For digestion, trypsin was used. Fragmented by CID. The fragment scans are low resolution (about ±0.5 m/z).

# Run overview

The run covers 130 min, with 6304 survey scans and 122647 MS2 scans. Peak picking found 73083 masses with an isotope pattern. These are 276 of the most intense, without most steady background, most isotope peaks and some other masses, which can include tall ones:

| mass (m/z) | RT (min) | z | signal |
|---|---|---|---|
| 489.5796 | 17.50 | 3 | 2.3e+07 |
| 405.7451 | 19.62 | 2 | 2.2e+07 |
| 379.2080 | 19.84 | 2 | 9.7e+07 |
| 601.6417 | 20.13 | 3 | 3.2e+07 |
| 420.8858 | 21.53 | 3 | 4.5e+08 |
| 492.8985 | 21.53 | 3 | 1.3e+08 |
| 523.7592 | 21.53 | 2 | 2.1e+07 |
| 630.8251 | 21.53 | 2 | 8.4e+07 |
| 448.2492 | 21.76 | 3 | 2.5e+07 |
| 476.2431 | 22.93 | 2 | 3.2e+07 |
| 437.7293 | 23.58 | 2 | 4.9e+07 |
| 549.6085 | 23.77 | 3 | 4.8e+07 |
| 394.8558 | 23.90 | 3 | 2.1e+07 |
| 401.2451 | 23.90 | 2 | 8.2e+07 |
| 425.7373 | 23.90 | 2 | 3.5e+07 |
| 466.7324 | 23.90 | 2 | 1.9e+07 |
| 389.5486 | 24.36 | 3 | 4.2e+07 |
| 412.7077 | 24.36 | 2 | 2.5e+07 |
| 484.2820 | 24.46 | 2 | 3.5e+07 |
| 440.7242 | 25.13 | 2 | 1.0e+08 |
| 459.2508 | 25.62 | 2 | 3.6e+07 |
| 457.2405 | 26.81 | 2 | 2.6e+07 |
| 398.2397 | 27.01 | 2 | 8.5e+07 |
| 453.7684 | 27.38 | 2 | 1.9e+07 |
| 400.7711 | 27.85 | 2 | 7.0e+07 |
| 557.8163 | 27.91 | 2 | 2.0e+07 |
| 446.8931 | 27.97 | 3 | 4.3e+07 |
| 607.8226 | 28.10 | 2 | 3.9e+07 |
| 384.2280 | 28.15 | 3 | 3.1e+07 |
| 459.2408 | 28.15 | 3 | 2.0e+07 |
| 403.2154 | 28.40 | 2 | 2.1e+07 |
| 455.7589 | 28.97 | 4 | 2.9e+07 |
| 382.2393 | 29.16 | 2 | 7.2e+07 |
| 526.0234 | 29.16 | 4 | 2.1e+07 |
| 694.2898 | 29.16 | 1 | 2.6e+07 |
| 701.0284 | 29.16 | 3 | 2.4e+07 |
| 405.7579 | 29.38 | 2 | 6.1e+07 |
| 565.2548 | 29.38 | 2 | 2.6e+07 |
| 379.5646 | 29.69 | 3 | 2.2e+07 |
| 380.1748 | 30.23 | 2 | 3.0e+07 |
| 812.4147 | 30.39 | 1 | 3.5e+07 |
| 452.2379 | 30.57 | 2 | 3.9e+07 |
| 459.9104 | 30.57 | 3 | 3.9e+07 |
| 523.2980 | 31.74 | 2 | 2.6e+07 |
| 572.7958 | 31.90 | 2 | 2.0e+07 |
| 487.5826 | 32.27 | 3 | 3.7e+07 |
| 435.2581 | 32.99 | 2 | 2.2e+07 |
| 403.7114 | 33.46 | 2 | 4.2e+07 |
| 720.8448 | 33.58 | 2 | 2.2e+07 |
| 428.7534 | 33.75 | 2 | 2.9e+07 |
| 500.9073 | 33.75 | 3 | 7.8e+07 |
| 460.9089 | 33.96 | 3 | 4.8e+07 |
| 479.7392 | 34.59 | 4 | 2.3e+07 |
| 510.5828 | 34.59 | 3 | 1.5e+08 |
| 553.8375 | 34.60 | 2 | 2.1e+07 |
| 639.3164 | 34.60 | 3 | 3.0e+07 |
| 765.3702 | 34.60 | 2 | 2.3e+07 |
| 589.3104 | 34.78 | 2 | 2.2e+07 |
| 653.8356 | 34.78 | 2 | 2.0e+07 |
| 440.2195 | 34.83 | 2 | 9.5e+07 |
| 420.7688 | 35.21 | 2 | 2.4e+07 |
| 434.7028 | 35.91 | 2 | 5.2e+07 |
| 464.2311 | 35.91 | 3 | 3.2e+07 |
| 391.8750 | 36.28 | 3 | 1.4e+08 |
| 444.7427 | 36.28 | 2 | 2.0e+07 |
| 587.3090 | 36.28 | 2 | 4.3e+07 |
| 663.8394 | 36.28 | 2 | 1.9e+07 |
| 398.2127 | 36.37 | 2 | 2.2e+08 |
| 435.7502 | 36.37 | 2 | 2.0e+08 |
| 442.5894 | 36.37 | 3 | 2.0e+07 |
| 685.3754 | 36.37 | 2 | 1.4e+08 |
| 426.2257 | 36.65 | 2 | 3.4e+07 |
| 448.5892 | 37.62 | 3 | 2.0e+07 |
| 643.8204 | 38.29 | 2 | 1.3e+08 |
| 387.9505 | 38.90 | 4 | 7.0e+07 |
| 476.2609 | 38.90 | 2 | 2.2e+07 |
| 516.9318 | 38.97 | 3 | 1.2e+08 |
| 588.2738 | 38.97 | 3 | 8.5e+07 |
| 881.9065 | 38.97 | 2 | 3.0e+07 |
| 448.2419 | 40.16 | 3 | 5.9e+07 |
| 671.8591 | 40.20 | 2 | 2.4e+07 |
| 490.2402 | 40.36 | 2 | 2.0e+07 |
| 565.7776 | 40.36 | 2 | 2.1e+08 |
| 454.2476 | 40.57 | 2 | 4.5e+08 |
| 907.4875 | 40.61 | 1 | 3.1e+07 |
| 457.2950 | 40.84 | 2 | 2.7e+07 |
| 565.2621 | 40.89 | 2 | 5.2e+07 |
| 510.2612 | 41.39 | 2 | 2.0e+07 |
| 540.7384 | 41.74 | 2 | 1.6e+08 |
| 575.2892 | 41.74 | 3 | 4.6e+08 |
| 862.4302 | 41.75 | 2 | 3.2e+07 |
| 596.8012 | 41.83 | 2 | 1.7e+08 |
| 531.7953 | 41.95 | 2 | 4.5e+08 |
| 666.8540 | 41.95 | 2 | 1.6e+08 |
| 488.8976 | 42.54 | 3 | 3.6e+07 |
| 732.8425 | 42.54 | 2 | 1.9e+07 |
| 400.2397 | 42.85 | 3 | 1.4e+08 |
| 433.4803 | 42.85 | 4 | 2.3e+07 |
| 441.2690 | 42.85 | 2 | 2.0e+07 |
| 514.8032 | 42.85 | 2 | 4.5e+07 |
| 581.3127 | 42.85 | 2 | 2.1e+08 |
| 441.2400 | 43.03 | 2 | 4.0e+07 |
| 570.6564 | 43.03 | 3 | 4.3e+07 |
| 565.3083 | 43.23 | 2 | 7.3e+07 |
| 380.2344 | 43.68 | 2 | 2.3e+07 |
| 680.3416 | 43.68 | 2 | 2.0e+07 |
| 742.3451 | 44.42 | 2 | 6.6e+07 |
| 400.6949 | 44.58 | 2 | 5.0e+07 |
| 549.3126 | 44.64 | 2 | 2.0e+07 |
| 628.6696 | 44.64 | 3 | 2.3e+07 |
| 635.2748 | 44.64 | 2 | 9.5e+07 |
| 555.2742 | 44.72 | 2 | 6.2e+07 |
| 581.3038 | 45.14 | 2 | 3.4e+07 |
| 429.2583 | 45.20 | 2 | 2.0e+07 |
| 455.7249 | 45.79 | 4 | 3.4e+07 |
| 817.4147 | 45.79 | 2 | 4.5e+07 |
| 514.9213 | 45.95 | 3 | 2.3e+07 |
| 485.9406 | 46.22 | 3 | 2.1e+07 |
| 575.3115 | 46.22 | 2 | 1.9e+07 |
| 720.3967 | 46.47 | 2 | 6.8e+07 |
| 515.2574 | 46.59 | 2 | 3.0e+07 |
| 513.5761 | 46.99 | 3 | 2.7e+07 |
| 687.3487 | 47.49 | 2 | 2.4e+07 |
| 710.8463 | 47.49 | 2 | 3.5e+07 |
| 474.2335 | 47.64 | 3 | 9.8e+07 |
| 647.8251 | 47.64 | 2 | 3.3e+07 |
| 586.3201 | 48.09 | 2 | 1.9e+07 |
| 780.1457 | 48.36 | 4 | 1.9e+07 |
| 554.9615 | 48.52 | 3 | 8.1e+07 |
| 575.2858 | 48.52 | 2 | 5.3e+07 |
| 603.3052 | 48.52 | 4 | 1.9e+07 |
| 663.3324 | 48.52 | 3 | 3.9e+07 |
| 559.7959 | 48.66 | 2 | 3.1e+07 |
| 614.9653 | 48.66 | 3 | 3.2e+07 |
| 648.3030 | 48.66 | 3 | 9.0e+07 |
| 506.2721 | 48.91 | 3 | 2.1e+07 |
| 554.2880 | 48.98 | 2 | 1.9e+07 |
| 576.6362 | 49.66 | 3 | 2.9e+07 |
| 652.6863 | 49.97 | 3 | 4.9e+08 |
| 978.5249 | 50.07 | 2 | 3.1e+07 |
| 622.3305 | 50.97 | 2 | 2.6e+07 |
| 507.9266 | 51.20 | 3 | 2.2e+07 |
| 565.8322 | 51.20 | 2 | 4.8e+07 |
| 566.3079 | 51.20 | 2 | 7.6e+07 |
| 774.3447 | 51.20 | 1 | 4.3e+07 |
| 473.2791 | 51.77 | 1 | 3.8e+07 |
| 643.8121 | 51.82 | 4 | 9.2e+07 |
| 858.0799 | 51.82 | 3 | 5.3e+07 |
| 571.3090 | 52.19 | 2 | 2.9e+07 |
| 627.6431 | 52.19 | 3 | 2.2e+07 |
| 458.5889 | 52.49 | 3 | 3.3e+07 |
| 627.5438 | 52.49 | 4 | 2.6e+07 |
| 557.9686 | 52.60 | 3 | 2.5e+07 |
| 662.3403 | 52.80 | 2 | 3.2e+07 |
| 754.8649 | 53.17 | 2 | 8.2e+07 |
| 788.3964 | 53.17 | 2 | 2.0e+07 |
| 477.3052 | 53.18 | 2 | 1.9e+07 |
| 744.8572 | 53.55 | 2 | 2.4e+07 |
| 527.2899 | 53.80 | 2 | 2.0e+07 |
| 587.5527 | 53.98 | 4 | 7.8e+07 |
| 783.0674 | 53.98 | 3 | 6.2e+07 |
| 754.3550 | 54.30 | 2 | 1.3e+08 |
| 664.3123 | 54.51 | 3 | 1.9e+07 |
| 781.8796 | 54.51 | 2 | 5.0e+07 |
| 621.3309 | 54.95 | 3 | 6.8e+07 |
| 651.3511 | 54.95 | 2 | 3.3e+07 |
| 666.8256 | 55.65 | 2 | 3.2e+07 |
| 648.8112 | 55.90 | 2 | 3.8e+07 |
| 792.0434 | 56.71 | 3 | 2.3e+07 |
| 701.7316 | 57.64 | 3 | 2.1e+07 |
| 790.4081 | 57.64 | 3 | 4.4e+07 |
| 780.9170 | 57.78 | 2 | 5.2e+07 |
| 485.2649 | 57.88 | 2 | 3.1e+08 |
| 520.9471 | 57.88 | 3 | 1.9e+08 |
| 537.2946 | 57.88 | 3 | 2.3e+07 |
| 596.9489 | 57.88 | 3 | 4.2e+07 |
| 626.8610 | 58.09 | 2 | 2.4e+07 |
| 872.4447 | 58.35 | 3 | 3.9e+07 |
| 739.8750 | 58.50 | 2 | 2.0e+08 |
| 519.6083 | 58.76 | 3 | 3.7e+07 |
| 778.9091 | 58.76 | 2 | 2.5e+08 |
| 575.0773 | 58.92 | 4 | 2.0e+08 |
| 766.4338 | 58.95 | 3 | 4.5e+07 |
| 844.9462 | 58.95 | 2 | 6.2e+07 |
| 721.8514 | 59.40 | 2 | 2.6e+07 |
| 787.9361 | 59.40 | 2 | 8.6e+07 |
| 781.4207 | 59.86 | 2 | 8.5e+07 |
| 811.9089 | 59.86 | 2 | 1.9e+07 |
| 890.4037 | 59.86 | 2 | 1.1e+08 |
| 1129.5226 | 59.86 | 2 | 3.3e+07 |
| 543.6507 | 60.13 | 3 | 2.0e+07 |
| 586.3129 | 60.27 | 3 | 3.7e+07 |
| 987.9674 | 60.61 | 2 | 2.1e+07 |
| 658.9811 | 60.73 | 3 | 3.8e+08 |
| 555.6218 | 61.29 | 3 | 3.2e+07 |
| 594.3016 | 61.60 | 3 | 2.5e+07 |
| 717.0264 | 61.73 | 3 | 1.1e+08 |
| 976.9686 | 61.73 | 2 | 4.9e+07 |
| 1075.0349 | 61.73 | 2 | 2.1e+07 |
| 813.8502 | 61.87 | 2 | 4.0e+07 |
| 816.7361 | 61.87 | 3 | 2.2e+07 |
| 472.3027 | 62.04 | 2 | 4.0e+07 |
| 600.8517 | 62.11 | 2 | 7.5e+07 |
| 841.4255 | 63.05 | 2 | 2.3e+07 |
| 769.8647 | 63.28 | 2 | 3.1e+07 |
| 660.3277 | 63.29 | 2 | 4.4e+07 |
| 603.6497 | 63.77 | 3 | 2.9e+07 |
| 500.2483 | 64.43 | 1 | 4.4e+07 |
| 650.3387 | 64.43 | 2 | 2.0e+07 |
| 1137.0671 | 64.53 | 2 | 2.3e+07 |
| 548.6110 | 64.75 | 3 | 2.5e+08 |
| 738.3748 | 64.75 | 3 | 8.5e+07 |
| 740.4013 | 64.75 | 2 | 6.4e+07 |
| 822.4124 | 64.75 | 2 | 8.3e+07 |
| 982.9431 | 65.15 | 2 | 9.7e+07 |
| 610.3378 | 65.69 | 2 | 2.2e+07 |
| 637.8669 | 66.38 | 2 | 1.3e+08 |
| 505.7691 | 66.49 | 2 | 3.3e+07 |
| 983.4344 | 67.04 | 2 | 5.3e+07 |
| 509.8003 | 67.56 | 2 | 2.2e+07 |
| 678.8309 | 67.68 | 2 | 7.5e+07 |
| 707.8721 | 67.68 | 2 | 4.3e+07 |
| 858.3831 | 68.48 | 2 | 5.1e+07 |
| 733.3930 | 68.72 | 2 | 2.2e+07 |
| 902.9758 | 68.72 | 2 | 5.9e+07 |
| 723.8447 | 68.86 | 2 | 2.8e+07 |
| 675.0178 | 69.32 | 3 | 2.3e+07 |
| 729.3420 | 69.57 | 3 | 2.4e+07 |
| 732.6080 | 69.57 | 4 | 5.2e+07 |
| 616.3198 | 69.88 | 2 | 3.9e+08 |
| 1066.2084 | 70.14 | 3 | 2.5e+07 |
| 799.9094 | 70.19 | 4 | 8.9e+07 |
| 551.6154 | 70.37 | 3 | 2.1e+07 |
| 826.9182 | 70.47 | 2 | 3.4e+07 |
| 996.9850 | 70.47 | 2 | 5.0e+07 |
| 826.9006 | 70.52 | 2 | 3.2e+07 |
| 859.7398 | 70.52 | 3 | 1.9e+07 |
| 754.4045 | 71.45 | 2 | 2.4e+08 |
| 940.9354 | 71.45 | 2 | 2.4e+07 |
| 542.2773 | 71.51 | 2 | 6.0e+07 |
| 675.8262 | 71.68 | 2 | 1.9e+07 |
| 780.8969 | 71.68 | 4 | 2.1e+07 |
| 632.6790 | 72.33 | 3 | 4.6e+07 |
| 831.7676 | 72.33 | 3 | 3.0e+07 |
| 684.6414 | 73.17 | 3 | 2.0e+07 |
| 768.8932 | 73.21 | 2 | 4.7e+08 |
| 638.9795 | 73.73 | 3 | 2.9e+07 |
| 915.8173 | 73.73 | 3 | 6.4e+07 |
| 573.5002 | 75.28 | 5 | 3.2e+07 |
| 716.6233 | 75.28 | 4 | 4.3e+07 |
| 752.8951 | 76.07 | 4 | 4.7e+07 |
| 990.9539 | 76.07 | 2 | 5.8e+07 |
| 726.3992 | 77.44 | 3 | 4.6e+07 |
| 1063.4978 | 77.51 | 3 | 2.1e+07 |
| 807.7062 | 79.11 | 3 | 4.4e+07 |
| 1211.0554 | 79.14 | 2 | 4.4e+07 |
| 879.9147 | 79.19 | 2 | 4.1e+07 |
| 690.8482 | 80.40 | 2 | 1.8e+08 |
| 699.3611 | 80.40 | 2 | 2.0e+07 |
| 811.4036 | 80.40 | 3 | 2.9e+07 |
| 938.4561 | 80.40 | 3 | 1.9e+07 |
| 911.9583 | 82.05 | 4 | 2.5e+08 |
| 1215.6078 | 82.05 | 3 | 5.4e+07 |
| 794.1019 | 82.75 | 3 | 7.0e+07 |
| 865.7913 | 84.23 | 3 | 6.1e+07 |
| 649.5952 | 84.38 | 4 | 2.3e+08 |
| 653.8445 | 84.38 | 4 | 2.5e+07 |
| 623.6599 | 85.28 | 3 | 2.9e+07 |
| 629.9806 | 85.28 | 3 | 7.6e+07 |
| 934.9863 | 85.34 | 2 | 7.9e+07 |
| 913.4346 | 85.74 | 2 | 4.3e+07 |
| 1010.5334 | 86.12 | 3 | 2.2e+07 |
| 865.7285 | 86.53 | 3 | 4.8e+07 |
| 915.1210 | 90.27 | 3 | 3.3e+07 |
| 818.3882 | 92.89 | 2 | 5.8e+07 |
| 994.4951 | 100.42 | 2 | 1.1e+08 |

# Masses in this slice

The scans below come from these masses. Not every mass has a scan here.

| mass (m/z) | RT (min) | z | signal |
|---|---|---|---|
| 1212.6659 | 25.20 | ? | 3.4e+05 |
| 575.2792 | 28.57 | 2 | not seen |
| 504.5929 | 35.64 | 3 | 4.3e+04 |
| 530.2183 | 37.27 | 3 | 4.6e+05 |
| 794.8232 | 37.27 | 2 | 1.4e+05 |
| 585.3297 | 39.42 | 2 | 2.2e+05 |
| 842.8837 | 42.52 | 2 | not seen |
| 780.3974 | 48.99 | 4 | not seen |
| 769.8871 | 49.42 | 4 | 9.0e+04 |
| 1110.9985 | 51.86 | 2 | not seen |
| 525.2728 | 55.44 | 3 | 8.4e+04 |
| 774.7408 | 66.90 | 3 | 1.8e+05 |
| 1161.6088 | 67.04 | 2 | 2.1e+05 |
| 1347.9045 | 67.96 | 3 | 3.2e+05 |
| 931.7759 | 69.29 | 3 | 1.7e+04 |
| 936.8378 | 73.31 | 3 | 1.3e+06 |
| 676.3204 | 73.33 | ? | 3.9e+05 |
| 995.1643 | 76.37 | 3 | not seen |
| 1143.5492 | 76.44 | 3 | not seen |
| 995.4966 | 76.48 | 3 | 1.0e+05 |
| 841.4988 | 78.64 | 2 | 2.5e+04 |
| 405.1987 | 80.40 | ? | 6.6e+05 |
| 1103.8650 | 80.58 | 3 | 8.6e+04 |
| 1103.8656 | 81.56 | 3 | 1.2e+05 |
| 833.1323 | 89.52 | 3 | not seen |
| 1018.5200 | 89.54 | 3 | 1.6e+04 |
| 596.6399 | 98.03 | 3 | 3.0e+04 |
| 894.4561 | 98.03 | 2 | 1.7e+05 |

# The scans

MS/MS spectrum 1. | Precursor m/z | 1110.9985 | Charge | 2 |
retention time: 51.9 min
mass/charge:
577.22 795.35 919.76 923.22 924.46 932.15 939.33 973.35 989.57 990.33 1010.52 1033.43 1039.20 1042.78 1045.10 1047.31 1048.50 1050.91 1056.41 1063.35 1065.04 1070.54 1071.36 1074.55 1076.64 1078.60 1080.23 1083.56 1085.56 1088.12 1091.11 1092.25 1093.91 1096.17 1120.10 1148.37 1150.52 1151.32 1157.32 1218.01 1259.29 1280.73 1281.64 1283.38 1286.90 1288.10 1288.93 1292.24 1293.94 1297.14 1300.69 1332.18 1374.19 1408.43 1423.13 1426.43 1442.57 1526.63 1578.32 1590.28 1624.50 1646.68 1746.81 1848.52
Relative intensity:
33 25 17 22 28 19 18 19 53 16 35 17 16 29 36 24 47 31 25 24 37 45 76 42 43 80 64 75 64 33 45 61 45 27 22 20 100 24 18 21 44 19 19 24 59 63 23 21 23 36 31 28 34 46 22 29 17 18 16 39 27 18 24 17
Annotated peaks: 1150.52 y10, 1426.43 y12, 795.35 b6, 924.46 b7, 1071.36 b8, 1281.64 b10, 923.22 y8-17, 1151.32 y10 iso1
Shortlist:
1. LYQVQYEM[+15.9949]PLC[+57.0215]DQDSTSK (confidence 90%)

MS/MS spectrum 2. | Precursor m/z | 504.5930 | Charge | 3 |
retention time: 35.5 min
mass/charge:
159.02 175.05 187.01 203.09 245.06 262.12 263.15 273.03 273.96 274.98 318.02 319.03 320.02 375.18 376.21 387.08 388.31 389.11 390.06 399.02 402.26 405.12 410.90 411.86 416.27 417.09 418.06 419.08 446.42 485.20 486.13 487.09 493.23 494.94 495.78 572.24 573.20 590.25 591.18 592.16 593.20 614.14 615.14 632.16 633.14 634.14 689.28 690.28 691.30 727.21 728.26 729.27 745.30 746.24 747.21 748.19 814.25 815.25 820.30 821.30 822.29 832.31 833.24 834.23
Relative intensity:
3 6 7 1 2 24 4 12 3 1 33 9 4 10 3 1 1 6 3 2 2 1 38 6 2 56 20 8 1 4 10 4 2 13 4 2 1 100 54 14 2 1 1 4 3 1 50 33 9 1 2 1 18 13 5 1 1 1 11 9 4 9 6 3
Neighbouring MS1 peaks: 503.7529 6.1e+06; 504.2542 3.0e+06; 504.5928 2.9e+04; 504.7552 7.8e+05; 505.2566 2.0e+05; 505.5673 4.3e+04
Annotated peaks: 262.12 y2, 375.18 y3, 690.28 y6, 486.13 y4-18, 376.21 y3 iso1, 487.09 y4-18 iso1, 691.30 y6 iso1
Shortlist:
1. MAYGRVSGVSELSR (confidence 99%)

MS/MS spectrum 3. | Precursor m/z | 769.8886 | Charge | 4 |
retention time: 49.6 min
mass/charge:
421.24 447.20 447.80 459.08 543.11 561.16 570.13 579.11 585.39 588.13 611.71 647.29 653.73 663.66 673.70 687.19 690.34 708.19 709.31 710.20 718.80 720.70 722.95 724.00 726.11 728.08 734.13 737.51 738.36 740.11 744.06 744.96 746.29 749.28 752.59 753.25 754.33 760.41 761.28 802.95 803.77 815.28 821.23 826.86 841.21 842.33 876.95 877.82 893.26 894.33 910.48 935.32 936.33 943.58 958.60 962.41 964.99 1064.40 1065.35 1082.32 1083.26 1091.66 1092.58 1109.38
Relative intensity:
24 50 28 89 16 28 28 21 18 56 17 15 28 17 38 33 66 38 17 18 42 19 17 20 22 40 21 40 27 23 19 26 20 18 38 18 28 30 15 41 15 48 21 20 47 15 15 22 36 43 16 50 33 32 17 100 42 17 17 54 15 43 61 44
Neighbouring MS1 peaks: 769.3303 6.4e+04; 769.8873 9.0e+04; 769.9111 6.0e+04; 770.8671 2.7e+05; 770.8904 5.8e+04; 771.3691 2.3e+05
Annotated peaks: 687.19 y6, 841.21 y8, 421.24 y8(2+), 821.23 y15(2+), 877.82 y16(2+), 964.99 y26(3+), 760.41 b7, 611.71 b11(2+), 746.29 b20(3+), 718.80 b13(2+) or y20(3+), 761.28 b7 iso1, 842.33 y8 iso1
Shortlist:
1. ALSDHHVYLEGTLLKPNM[+15.9949]VTPGHACTQK (confidence 40%)
2. ALSDHHVYLEGTLLKPNMVTP[+15.9949]GHACTQK (confidence 10%)
3. ALSDHHVYLEGTLLKP[+15.9949]NMVTPGHACTQK (confidence 5%)
4. something else (confidence 45%)
Too few site-determining ions to place the modification firmly.

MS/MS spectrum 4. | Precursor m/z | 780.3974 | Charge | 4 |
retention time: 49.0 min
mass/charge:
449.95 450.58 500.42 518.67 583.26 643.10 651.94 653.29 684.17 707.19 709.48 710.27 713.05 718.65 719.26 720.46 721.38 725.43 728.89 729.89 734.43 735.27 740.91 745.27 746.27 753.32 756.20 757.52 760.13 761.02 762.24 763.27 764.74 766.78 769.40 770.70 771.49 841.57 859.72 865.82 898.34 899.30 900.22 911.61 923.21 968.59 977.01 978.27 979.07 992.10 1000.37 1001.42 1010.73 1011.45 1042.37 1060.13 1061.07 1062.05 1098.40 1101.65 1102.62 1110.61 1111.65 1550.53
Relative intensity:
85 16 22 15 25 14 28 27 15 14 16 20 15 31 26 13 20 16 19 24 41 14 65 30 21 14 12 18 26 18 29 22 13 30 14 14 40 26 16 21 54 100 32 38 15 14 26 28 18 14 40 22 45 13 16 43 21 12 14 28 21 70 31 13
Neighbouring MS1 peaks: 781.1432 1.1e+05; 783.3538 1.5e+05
Annotated peaks: 898.34 y8, 449.95 y8(2+), 500.42 y9(2+), 841.57 y15(2+), 977.01 y18(2+), 651.94 y18(3+), 911.61 y24(3+), 518.67 b9(2+), 583.26 b10(2+), 1010.73 b18(2+), 1060.13 b19(2+), 707.19 b19(3+), 1110.61 b20(2+), 740.91 b20(3+), 1101.65 b20-18(2+), 1098.40 y10 or y20(2+)
Shortlist:
1. ALSDHHVYLEGTLLKPNMVTPGHAC[+57.0215]TQK with an M+1 precursor (confidence 80%)
2. ALSDHHVYLEGTLLKPNMVTPGHAC[+57.0215]TQ[+0.9840]K (confidence 10%)
The 1 Da shift has two readings: isotope or deamidation.

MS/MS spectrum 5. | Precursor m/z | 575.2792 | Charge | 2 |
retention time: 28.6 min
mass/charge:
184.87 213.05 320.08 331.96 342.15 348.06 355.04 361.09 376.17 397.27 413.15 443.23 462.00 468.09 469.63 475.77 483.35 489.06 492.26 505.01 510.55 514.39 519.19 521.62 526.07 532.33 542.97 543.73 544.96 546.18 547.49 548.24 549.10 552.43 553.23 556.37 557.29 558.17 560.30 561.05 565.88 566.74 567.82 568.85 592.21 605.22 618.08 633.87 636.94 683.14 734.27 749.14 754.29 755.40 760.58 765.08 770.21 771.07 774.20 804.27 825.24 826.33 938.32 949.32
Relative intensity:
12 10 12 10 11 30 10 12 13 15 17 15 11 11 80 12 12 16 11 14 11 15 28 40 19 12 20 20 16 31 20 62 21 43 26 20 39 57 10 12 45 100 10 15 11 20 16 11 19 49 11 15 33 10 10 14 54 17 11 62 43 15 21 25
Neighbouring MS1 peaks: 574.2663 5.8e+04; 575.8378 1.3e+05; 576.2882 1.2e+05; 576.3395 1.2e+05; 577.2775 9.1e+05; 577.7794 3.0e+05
Annotated peaks: 376.17 y3, 949.32 y8, 532.33 b5, 774.20 b7, 565.88 precursor-18(2+)
Shortlist:
1. AEAEMLETQK (confidence 90%)

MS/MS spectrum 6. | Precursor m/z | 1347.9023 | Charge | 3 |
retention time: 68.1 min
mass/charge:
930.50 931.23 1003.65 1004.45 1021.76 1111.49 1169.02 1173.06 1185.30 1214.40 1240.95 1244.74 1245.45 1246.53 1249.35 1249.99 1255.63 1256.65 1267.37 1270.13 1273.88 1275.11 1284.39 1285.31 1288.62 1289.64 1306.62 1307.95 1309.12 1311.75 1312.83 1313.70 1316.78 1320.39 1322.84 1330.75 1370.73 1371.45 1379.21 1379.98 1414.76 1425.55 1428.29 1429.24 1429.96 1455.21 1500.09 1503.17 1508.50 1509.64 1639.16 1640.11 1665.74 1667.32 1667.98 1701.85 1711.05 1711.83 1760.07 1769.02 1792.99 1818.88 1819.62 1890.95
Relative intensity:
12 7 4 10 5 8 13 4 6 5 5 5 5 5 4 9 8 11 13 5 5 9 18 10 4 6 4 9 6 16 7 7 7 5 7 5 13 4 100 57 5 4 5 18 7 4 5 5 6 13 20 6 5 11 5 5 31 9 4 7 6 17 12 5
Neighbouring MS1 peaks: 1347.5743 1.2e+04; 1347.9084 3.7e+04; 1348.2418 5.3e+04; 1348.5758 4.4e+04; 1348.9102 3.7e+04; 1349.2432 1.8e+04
Annotated peaks: 930.50 y16(2+), 1111.49 y19(2+), 1169.02 y20(2+), 1330.75 y22(2+), 1379.21 y23(2+), 1639.16 y27(2+), 1667.32 y28(2+), 1711.05 y29(2+), 1818.88 y31(2+), 1284.39 b11, 1819.62 b15, 1414.76 b24(2+), 1256.65 a11, 1285.31 b11 iso1
Shortlist:
1. YIQTDSGPYC[+57.0215]VPC[+57.0215]YDNTFANTC[+57.0215]AEC[+57.0215]QQLIGHDSR with an M+1 precursor (confidence 80%)
2. something else (confidence 20%)

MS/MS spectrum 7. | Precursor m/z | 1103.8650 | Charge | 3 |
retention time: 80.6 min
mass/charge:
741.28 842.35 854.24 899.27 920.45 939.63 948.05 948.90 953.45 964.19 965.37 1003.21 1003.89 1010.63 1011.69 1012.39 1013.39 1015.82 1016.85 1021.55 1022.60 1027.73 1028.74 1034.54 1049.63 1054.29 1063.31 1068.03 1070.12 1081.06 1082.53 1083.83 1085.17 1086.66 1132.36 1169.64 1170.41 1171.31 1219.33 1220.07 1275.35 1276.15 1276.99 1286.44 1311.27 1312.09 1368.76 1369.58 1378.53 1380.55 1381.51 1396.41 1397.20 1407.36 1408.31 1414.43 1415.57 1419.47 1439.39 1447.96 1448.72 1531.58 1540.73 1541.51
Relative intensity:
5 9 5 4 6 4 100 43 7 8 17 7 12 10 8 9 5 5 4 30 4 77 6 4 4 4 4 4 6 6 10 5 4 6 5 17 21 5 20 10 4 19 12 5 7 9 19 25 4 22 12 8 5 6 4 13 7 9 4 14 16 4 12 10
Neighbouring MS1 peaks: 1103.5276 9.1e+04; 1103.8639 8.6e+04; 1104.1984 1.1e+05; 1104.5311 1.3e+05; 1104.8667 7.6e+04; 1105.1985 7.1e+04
Annotated peaks: 842.35 y7, 948.05 y17(2+), 1169.64 y20(2+), 1219.33 y21(2+), 1311.27 y23(2+), 1368.76 y24(2+), 1419.47 y25(2+), 1447.96 y26(2+), 1540.73 y27(2+), 1027.73 y27(3+), 1021.55 y27-18(3+), 953.45 b9-18, 1082.53 b10-18, 1012.39 b18(2+) or y18(2+)
Shortlist:
1. EVWGTN[+0.9840]ALVEWQPPKDDGNSEITGYFVQK with an M+1 precursor (confidence 90%)

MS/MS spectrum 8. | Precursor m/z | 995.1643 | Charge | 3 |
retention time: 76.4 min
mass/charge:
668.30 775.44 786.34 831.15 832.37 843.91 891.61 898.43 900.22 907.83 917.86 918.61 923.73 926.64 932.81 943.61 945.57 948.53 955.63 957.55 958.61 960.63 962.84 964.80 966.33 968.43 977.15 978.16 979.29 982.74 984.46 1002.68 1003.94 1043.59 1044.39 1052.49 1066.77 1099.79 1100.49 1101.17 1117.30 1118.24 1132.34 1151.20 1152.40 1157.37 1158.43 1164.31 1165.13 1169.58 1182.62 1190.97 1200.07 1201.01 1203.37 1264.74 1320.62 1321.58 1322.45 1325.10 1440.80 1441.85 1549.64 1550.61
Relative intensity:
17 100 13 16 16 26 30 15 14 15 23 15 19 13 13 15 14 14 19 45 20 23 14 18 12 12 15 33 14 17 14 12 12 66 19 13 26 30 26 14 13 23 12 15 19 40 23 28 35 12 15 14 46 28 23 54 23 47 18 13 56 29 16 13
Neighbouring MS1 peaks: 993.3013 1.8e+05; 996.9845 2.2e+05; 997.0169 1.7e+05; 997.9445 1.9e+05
Annotated peaks: 786.34 y14(2+), 843.91 y15(2+), 907.83 y16(2+), 957.55 y17(2+), 1043.59 y19(2+), 1200.07 y22(2+), 1264.74 y23(2+), 1321.58 y24(2+), 898.43 b8, 1169.58 b11, 1052.49 b10-18
Shortlist:
1. LTQLEAELTAVQDENFNANHALSGLER (confidence 90%)

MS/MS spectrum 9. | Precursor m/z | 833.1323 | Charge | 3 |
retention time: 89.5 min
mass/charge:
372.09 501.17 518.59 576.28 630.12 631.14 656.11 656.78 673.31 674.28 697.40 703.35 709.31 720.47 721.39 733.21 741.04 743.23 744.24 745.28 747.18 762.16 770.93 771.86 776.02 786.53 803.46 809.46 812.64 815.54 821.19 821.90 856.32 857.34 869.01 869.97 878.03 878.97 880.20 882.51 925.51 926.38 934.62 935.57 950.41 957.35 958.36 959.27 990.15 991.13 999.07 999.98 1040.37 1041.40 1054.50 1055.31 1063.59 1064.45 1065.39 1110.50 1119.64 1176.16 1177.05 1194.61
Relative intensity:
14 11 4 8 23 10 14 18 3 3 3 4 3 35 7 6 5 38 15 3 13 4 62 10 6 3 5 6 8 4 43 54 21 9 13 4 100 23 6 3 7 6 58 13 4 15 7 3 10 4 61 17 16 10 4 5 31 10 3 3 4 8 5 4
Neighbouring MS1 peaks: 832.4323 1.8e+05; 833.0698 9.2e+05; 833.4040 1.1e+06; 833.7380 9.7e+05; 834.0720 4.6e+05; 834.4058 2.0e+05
Annotated peaks: 821.90 y16(2+), 878.03 y17(2+), 934.62 y18(2+), 999.07 y19(2+), 501.17 b4, 630.12 b5, 743.23 b6, 372.09 b6(2+), 856.32 b7, 1119.64 b21(2+), 990.15 y19-18(2+), 744.24 b6 iso1, 857.34 b7 iso1
Shortlist:
1. EKQN[+0.9840]EIILRAVC[+57.0215]ALLNSGGGIIK (confidence 55%)
2. EKQ[+0.9840]NEIILRAVC[+57.0215]ALLNSGGGIIK (confidence 20%)
3. something else (confidence 25%)
Too few site-determining ions to place the modification firmly.

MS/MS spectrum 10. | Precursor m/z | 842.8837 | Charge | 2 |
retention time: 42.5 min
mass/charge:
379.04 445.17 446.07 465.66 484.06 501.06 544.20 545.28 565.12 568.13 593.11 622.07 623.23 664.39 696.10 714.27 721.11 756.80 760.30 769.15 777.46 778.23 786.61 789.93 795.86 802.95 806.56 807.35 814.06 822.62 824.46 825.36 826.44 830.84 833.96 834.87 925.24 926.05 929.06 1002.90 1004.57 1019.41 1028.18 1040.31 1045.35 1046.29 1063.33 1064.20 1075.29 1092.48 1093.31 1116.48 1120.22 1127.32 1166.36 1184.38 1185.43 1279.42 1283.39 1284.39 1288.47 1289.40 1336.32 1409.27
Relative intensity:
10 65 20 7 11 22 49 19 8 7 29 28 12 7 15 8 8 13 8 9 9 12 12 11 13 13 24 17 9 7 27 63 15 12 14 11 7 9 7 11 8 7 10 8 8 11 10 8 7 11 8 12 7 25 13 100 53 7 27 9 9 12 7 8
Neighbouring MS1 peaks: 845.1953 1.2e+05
Annotated peaks: 379.04 y3, 565.12 y5, 622.07 y6, 721.11 y7, 925.24 y9, 1040.31 y10, 1127.32 y11, 1184.38 y12, 1283.39 y13, 756.80 y15(2+), 501.06 b5, 760.30 b8, 1063.33 b11, 1120.22 b12, 1166.36 y12-18, 484.06 b5-17, 1045.35 b11-18, 1046.29 b11-17, 1288.47 b14-18, 1289.40 b14-17, 833.96 precursor-18(2+), 623.23 y6 iso1, 1064.20 b11 iso1, 1185.43 y12 iso1, 1284.39 y13 iso1
Shortlist:
1. ATNDVGSDTCVGSVTMK (confidence 90%)

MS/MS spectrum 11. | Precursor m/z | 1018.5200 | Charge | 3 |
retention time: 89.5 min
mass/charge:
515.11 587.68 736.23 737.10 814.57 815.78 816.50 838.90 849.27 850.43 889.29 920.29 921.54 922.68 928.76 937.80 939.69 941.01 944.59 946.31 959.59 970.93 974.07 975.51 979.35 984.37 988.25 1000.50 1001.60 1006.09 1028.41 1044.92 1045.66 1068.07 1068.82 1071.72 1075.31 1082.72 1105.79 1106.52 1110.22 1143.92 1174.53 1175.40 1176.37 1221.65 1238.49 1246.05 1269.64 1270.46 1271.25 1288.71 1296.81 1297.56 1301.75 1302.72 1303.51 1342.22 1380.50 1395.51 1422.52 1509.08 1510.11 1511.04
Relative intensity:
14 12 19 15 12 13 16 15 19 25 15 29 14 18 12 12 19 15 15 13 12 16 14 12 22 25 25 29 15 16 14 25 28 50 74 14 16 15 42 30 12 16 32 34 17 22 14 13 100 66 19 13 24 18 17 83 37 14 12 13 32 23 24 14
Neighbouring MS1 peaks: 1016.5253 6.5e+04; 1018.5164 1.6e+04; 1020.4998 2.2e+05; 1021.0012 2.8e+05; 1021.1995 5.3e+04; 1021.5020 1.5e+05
Annotated peaks: -
Shortlist: no confident match

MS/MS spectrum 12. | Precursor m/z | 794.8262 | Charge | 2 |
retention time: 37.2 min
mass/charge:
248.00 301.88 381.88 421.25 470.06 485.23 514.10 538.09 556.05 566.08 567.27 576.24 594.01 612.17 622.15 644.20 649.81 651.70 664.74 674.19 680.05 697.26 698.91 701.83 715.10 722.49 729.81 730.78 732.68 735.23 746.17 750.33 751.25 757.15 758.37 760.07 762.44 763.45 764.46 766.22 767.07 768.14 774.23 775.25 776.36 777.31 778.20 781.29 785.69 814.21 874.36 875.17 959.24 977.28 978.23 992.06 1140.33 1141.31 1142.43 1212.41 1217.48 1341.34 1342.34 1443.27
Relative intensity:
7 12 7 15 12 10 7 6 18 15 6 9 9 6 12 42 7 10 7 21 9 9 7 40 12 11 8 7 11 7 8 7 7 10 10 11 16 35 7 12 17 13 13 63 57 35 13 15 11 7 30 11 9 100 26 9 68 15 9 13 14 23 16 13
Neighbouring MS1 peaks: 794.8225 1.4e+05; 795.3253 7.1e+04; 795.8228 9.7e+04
Annotated peaks: 248.00 y2, 514.10 y4, 674.19 y5, 775.25 y6, 874.36 y7, 715.10 b5, 814.21 b6, 1212.41 b9, 1341.34 b10, 538.09 b4-17, 697.26 b5-18, 785.69 precursor-18(2+), 875.17 y7 iso1, 1342.34 b10 iso1
Shortlist:
1. EDFYC[+57.0215]VTC[+57.0215]HETK (confidence 99%)

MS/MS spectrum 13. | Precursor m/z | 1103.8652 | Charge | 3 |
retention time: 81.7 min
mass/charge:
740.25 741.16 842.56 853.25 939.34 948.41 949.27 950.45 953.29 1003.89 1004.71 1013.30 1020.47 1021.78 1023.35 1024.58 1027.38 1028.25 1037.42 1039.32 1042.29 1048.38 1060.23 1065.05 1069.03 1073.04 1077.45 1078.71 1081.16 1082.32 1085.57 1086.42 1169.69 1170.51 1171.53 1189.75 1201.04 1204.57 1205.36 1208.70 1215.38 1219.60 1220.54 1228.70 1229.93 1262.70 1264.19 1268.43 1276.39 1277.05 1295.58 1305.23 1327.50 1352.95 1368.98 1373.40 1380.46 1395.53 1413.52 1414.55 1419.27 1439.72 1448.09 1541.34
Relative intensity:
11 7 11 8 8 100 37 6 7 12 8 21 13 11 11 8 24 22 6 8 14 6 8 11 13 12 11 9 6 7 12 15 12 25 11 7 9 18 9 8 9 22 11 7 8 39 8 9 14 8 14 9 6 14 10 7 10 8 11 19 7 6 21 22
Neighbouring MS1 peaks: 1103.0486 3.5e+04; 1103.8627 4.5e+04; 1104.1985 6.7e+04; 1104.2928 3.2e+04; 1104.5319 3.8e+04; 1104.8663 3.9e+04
Annotated peaks: 948.41 y17(2+), 1170.51 y20(2+), 1219.60 y21(2+), 1276.39 y22(2+), 1368.98 y24(2+), 1419.27 y25(2+), 1448.09 y26(2+), 1413.52 b12, 740.25 b7-18, 842.56 y7 or y15-18(2+), 741.16 b7-18 iso1
Shortlist:
1. EVWGTNALVEWQPPKDDGN[+0.9840]SEITGYFVQK with an M+1 precursor (confidence 80%)
2. EVWGTNALVEWQ[+0.9840]PPKDDGNSEITGYFVQK with an M+1 precursor (confidence 5%)
3. something else (confidence 15%)

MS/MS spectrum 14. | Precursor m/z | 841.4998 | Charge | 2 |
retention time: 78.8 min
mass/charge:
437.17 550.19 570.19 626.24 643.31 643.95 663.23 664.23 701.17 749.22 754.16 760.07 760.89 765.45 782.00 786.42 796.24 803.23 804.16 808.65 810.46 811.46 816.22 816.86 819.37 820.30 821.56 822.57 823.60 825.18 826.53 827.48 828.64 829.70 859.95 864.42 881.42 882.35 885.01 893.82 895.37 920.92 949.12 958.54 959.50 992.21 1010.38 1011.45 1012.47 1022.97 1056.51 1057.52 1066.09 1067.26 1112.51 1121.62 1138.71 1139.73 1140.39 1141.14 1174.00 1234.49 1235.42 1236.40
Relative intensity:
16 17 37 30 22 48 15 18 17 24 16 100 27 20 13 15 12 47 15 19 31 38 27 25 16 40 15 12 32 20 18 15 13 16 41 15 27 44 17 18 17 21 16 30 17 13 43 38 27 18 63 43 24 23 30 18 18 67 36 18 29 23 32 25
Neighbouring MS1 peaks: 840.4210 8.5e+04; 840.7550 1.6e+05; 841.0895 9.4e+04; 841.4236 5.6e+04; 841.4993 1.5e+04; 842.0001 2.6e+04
Annotated peaks: 570.19 y5, 796.24 y7, 1056.51 y9, 626.24 b7, 1112.51 b11, 1057.52 y9 iso1
Shortlist:
1. IAEVGGVPYLLPLVNK (confidence 40%)
2. something else (confidence 60%)

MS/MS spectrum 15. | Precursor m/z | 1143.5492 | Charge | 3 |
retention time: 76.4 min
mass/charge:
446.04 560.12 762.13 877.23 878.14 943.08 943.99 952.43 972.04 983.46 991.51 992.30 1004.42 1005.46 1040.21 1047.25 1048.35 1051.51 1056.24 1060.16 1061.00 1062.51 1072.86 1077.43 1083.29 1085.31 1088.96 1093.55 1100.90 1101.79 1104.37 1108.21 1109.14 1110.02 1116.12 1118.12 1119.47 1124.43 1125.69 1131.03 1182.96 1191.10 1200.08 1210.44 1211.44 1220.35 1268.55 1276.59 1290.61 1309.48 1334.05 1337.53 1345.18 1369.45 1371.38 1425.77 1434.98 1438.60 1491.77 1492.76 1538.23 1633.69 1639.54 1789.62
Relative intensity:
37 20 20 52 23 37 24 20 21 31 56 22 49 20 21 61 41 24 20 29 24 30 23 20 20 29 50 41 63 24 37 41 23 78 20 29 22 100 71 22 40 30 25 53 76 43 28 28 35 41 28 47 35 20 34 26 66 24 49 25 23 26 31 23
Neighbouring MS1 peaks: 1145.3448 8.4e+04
Annotated peaks: 446.04 y4, 560.12 y5, 762.13 y7, 877.23 y8, 1047.25 y10, 1210.44 y11, 1309.48 y12, 1633.69 b14, 1789.62 b16, 952.43 b17(2+), 1060.16 b19(2+), 1110.02 b20(2+), 1191.10 b21(2+), 1276.59 b23(2+), 1334.05 b24(2+), 1369.45 b25(2+), 1434.98 b26(2+), 1491.77 b27(2+), 1077.43 y20-18(2+), 1425.77 b26-18(2+), 878.14 y8 iso1, 1048.35 y10 iso1
Shortlist:
1. LQEESDLELAKETFGVNNTVYGIDAMNPSSR with an M+1 precursor (confidence 45%)
2. LQEESDLELAKETFGVNN[+0.9840]TVYGIDAMNPSSR (confidence 25%)
3. LQEESDLELAKETFGVN[+0.9840]NTVYGIDAMNPSSR (confidence 15%)
4. something else (confidence 15%)

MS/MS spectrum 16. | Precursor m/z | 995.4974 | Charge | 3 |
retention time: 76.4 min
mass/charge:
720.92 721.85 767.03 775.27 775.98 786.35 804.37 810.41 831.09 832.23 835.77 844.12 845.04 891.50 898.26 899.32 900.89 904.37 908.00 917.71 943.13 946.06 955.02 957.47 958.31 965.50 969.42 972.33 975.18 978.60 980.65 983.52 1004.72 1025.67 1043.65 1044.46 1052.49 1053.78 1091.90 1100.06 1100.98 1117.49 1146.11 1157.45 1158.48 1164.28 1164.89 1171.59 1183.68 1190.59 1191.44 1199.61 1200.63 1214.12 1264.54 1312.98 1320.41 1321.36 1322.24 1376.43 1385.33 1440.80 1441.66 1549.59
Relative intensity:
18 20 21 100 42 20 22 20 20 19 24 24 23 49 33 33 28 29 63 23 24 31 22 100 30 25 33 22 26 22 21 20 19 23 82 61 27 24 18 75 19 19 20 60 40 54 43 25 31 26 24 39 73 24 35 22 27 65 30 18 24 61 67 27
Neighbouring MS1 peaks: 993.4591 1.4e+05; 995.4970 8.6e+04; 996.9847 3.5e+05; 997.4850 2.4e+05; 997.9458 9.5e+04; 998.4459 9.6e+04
Annotated peaks: 721.85 y13(2+), 786.35 y14(2+), 844.12 y15(2+), 908.00 y16(2+), 957.47 y17(2+), 1043.65 y19(2+), 1100.06 y20(2+), 1164.89 y21(2+), 1264.54 y23(2+), 1321.36 y24(2+), 1385.33 y25(2+), 978.60 y9-18, 1052.49 b10-18
Shortlist:
1. LTQLEAELTAVQDENFNANHALSGLER with an M+1 precursor (confidence 90%)

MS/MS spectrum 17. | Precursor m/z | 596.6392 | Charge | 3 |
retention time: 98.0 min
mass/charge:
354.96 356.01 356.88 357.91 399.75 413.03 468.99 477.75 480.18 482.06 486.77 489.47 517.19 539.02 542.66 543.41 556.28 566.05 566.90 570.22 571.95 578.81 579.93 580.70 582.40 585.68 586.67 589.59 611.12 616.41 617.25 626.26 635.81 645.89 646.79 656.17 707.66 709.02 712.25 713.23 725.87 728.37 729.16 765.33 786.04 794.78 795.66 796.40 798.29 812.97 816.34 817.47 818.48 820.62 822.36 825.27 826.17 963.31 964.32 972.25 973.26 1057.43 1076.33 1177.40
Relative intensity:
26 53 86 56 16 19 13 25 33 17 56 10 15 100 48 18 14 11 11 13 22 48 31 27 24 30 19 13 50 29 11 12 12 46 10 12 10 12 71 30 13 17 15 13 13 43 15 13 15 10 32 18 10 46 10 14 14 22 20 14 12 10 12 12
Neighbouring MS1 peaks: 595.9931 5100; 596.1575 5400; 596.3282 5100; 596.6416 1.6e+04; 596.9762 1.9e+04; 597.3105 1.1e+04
Annotated peaks: 480.18 y4, 611.12 y5, 712.25 y6, 356.88 y6(2+), 825.27 y7, 972.25 y8, 486.77 y8(2+), 822.36 y14(2+), 354.96 b4, 468.99 b5, 616.41 b6, 816.34 b8, 963.31 b9, 1076.33 b10, 539.02 b10(2+), 1177.40 b11, 589.59 b11(2+), 728.37 b13(2+), 399.75 b8-18(2+), 645.89 b12-18(2+), 617.25 b6 iso1, 713.23 y6 iso1, 817.47 b8 iso1
Shortlist:
1. SGPINFTVFLTMFGEK (confidence 99%)

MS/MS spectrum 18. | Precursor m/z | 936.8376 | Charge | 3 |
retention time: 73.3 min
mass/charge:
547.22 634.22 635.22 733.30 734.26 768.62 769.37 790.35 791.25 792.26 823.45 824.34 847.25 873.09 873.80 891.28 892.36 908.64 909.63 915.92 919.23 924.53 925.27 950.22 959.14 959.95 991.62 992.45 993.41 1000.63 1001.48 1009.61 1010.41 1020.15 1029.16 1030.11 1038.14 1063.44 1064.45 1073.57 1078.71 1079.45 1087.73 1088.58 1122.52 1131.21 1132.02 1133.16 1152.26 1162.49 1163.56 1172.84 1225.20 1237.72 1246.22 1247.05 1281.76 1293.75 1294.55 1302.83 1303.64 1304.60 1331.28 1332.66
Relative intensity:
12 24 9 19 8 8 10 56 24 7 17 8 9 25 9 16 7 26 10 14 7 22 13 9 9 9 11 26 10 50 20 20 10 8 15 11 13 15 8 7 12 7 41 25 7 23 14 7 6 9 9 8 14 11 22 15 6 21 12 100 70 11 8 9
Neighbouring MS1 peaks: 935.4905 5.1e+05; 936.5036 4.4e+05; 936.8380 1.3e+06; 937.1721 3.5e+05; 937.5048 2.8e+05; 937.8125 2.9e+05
Annotated peaks: 547.22 y5, 634.22 y6, 733.30 y7, 790.35 y8, 891.28 y9, 992.45 y10, 1063.44 y11, 1162.49 y12, 1332.66 y14, 915.92 y20(2+), 1079.45 y23(2+), 1225.20 y26(2+), 1281.76 y27(2+), 823.45 b17(2+), 873.09 b18(2+), 908.64 b19(2+), 959.14 b20(2+), 1009.61 b21(2+), 1038.14 b22(2+), 1087.73 b23(2+), 1131.21 b24(2+), 1246.22 b26(2+), 1302.83 b27(2+), 1331.28 b28(2+), 847.25 b8-18, 1000.63 b21-18(2+), 1293.75 b27-18(2+), 1029.16 y22(2+) or b22-18(2+), 635.22 y6 iso1, 791.25 y8 iso1, 892.36 y9 iso1, 993.41 y10 iso1, 1064.45 y11 iso1, 1163.56 y12 iso1
Shortlist:
1. NMLFSGTNIAAGKAVGIVATTGVSTEIGK with an M+1 precursor (confidence 90%)

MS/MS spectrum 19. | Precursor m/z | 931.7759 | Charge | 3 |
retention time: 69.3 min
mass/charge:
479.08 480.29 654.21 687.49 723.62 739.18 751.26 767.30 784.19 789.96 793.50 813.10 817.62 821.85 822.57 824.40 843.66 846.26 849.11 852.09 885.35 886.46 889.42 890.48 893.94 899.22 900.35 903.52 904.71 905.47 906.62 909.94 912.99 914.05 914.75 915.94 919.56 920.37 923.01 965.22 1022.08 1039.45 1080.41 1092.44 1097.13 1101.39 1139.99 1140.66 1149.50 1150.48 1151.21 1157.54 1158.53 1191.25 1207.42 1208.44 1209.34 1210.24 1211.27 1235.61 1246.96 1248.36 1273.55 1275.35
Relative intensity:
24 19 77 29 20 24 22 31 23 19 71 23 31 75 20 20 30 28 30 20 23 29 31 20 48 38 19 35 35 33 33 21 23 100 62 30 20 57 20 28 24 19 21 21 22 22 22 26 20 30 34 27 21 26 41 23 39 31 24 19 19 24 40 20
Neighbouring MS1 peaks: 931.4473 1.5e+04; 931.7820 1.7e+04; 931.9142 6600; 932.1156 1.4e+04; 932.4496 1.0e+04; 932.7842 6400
Annotated peaks: 479.08 y4, 739.18 y6, 886.46 y7, 1273.55 y11, 793.50 y14(2+), 821.85 y15(2+), 914.75 y17(2+), 1150.48 b12, 1207.42 b13, 817.62 b17(2+), 889.42 b19(2+), 1101.39 b22(2+), 1157.54 b23(2+), 1208.44 b13 iso1
Shortlist:
1. HTGPGILSMANAGPNTNGSQ[+0.9840]FFIC[+57.0215]TAK with an M+1 precursor (confidence 60%)
2. HTGPGILSMAN[+0.9840]AGPNTNGSQFFIC[+57.0215]TAK with an M+1 precursor (confidence 15%)
3. HTGPGILSMAN[+0.9840]AGPNTN[+0.9840]GSQFFIC[+57.0215]TAK (confidence 10%)
4. something else (confidence 15%)

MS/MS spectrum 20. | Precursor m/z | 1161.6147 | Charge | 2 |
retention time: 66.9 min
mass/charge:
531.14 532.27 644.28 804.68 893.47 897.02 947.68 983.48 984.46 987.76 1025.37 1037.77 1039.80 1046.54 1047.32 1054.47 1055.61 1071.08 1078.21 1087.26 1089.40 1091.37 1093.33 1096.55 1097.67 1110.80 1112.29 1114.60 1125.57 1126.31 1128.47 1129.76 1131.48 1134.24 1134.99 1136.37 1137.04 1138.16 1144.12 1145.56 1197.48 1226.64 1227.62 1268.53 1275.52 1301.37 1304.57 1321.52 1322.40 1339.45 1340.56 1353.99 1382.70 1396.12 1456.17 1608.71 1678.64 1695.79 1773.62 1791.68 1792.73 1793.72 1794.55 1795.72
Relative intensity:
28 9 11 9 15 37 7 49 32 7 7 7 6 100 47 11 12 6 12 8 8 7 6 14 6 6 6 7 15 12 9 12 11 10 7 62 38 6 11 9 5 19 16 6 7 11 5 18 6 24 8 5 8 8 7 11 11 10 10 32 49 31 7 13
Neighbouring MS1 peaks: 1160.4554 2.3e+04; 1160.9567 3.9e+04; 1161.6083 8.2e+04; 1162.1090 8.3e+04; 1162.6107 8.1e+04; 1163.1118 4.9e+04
Annotated peaks: 531.14 y5, 644.28 y6, 983.48 y9, 1054.47 y10, 1125.57 y11, 1226.64 y12, 1382.70 y14, 1608.71 y16, 804.68 y16(2+), 1695.79 y17, 1792.73 y18, 897.02 y18(2+), 947.68 y19(2+), 1046.54 y21(2+), 1096.55 b11, 1197.48 b12, 1268.53 b13, 1339.45 b14, 1678.64 b17, 1791.68 b18, 1078.21 b11-18, 1321.52 b14-18, 1773.62 b18-18, 532.27 y5 iso1, 984.46 y9 iso1, 1097.67 b11 iso1, 1227.62 y12 iso1, 1322.40 b14-18 iso1, 1340.56 b14 iso1, 1793.72 y18 iso1
Shortlist:
1. ETPTTPSPEGVTAAPLEIPISSK (confidence 90%)

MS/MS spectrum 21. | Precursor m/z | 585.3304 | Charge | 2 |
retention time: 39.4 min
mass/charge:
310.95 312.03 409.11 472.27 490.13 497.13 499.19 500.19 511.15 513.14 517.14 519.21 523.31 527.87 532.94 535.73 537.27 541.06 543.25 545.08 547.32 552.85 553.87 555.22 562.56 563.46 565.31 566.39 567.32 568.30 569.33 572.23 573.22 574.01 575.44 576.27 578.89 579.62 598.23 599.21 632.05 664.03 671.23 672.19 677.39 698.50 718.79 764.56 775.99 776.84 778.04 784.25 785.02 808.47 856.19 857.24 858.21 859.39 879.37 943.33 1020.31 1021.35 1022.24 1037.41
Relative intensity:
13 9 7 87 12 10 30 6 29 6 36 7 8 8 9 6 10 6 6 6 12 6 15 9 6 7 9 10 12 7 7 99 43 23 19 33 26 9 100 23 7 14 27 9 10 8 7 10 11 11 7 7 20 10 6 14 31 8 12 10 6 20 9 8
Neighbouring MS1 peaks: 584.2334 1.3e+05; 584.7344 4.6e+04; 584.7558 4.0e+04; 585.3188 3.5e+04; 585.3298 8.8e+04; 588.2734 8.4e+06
Annotated peaks: 572.23 y6, 671.23 y7, 535.73 y11(2+), 499.19 b5, 598.23 b6, 808.47 b8, 879.37 b9, 1037.41 b11, 519.21 b11(2+), 555.22 y6-17, 677.39 b7-18, 576.27 precursor-18(2+), 500.19 b5 iso1, 573.22 y6 iso1, 599.21 b6 iso1, 672.19 y7 iso1
Shortlist:
1. VDKGVVPLAGTN (confidence 99%)

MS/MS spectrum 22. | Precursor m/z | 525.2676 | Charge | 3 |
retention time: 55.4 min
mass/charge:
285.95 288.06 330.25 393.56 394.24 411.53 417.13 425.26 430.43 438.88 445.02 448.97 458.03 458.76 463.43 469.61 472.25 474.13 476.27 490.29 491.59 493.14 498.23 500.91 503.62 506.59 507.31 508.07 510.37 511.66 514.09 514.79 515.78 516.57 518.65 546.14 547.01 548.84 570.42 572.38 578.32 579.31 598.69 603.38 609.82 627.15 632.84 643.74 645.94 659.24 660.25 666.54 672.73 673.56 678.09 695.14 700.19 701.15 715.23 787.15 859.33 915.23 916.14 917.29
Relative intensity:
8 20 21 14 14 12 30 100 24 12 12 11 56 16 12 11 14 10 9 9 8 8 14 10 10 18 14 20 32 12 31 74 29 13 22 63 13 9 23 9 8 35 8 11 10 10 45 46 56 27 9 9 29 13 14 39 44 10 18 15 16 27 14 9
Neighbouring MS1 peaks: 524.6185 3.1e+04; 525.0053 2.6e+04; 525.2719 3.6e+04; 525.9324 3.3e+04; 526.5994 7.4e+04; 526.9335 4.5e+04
Annotated peaks: 288.06 y2, 417.13 y3, 546.14 y4, 659.24 y5, 330.25 y5(2+), 859.33 y7, 715.23 b6, 393.56 b7(2+), 915.23 b8, 458.03 b8(2+), 514.79 b9(2+), 579.31 b10(2+), 643.74 b11(2+), 700.19 b12(2+), 547.01 y4 iso1, 660.25 y5 iso1, 916.14 b8 iso1
Shortlist:
1. RAN[+0.9840]LMQAEIEELR (confidence 55%)
2. RANLMQ[+0.9840]AEIEELR (confidence 30%)
3. something else (confidence 15%)
Too few site-determining ions to place the modification firmly.

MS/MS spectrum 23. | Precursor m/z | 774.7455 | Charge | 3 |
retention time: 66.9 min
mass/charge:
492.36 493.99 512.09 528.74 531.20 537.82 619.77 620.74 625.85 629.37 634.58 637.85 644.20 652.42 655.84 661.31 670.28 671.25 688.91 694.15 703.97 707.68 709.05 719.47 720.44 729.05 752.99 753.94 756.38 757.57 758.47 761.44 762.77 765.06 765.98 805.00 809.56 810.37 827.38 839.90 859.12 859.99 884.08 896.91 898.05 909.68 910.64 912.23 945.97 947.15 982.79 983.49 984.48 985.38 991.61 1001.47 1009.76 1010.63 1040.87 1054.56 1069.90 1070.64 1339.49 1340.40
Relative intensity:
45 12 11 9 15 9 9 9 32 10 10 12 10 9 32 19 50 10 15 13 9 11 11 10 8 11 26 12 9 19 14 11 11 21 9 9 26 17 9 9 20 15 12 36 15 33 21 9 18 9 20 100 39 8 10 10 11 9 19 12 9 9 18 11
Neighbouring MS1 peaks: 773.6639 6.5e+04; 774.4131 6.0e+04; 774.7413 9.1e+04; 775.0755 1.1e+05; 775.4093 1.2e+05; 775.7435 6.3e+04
The same neutral mass as scan 20, at another charge and at about the same time. Shared peaks include scan 20's b14, y5, y6, y9, y10 and y16(2+).
Annotated peaks: 531.20 y5, 644.20 y6, 983.49 y9, 492.36 y9(2+), 1054.56 y10, 805.00 y16(2+), 1339.49 b14, 670.28 b14(2+), 1001.47 b20(2+), 512.09 b5-18, 625.85 b13-18(2+), 756.38 y15(2+) or y7-17, 896.91 y18(2+) or b18(2+), 984.48 y9 iso1, 1340.40 b14 iso1
Shortlist:
1. ETPTTPSPEGVTAAPLEIPISSK (confidence 90%)

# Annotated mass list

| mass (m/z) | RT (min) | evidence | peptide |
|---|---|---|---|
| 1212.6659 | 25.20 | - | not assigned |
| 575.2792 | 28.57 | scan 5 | AEAEMLETQK |
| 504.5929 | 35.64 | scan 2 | MAYGRVSGVSELSR |
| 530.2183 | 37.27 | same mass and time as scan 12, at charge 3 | EDFYC[+57.0215]VTC[+57.0215]HETK |
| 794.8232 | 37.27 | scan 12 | EDFYC[+57.0215]VTC[+57.0215]HETK |
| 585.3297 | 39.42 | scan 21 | VDKGVVPLAGTN |
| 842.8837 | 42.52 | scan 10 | ATNDVGSDTCVGSVTMK |
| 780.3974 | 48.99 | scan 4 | ALSDHHVYLEGTLLKPNMVTPGHAC[+57.0215]TQK with an M+1 precursor (uncertain) |
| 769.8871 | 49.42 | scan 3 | ALSDHHVYLEGTLLKPNM[+15.9949]VTPGHACTQK (only a guess) |
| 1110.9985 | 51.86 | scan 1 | LYQVQYEM[+15.9949]PLC[+57.0215]DQDSTSK |
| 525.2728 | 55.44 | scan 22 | RAN[+0.9840]LMQAEIEELR (site uncertain) |
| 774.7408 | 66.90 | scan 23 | ETPTTPSPEGVTAAPLEIPISSK |
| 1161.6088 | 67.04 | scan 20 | ETPTTPSPEGVTAAPLEIPISSK |
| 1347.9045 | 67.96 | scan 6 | YIQTDSGPYC[+57.0215]VPC[+57.0215]YDNTFANTC[+57.0215]AEC[+57.0215]QQLIGHDSR with an M+1 precursor (uncertain) |
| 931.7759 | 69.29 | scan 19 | HTGPGILSMANAGPNTNGSQ[+0.9840]FFIC[+57.0215]TAK with an M+1 precursor (modification uncertain) |
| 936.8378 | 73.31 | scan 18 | NMLFSGTNIAAGKAVGIVATTGVSTEIGK with an M+1 precursor |
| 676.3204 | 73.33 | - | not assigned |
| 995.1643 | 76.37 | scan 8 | LTQLEAELTAVQDENFNANHALSGLER |
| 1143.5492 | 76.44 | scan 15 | LQEESDLELAKETFGVNNTVYGIDAMNPSSR with an M+1 precursor (modification uncertain) |
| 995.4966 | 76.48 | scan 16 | LTQLEAELTAVQDENFNANHALSGLER with an M+1 precursor |
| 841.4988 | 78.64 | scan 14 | IAEVGGVPYLLPLVNK (only a guess) |
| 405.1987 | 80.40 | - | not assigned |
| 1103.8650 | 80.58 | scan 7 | EVWGTN[+0.9840]ALVEWQPPKDDGNSEITGYFVQK with an M+1 precursor |
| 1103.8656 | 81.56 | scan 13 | EVWGTNALVEWQPPKDDGN[+0.9840]SEITGYFVQK with an M+1 precursor (uncertain) |
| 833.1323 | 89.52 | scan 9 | EKQN[+0.9840]EIILRAVC[+57.0215]ALLNSGGGIIK (uncertain) |
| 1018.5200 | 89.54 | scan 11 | not assigned |
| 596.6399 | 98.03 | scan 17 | SGPINFTVFLTMFGEK |
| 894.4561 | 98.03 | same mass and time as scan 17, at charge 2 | SGPINFTVFLTMFGEK |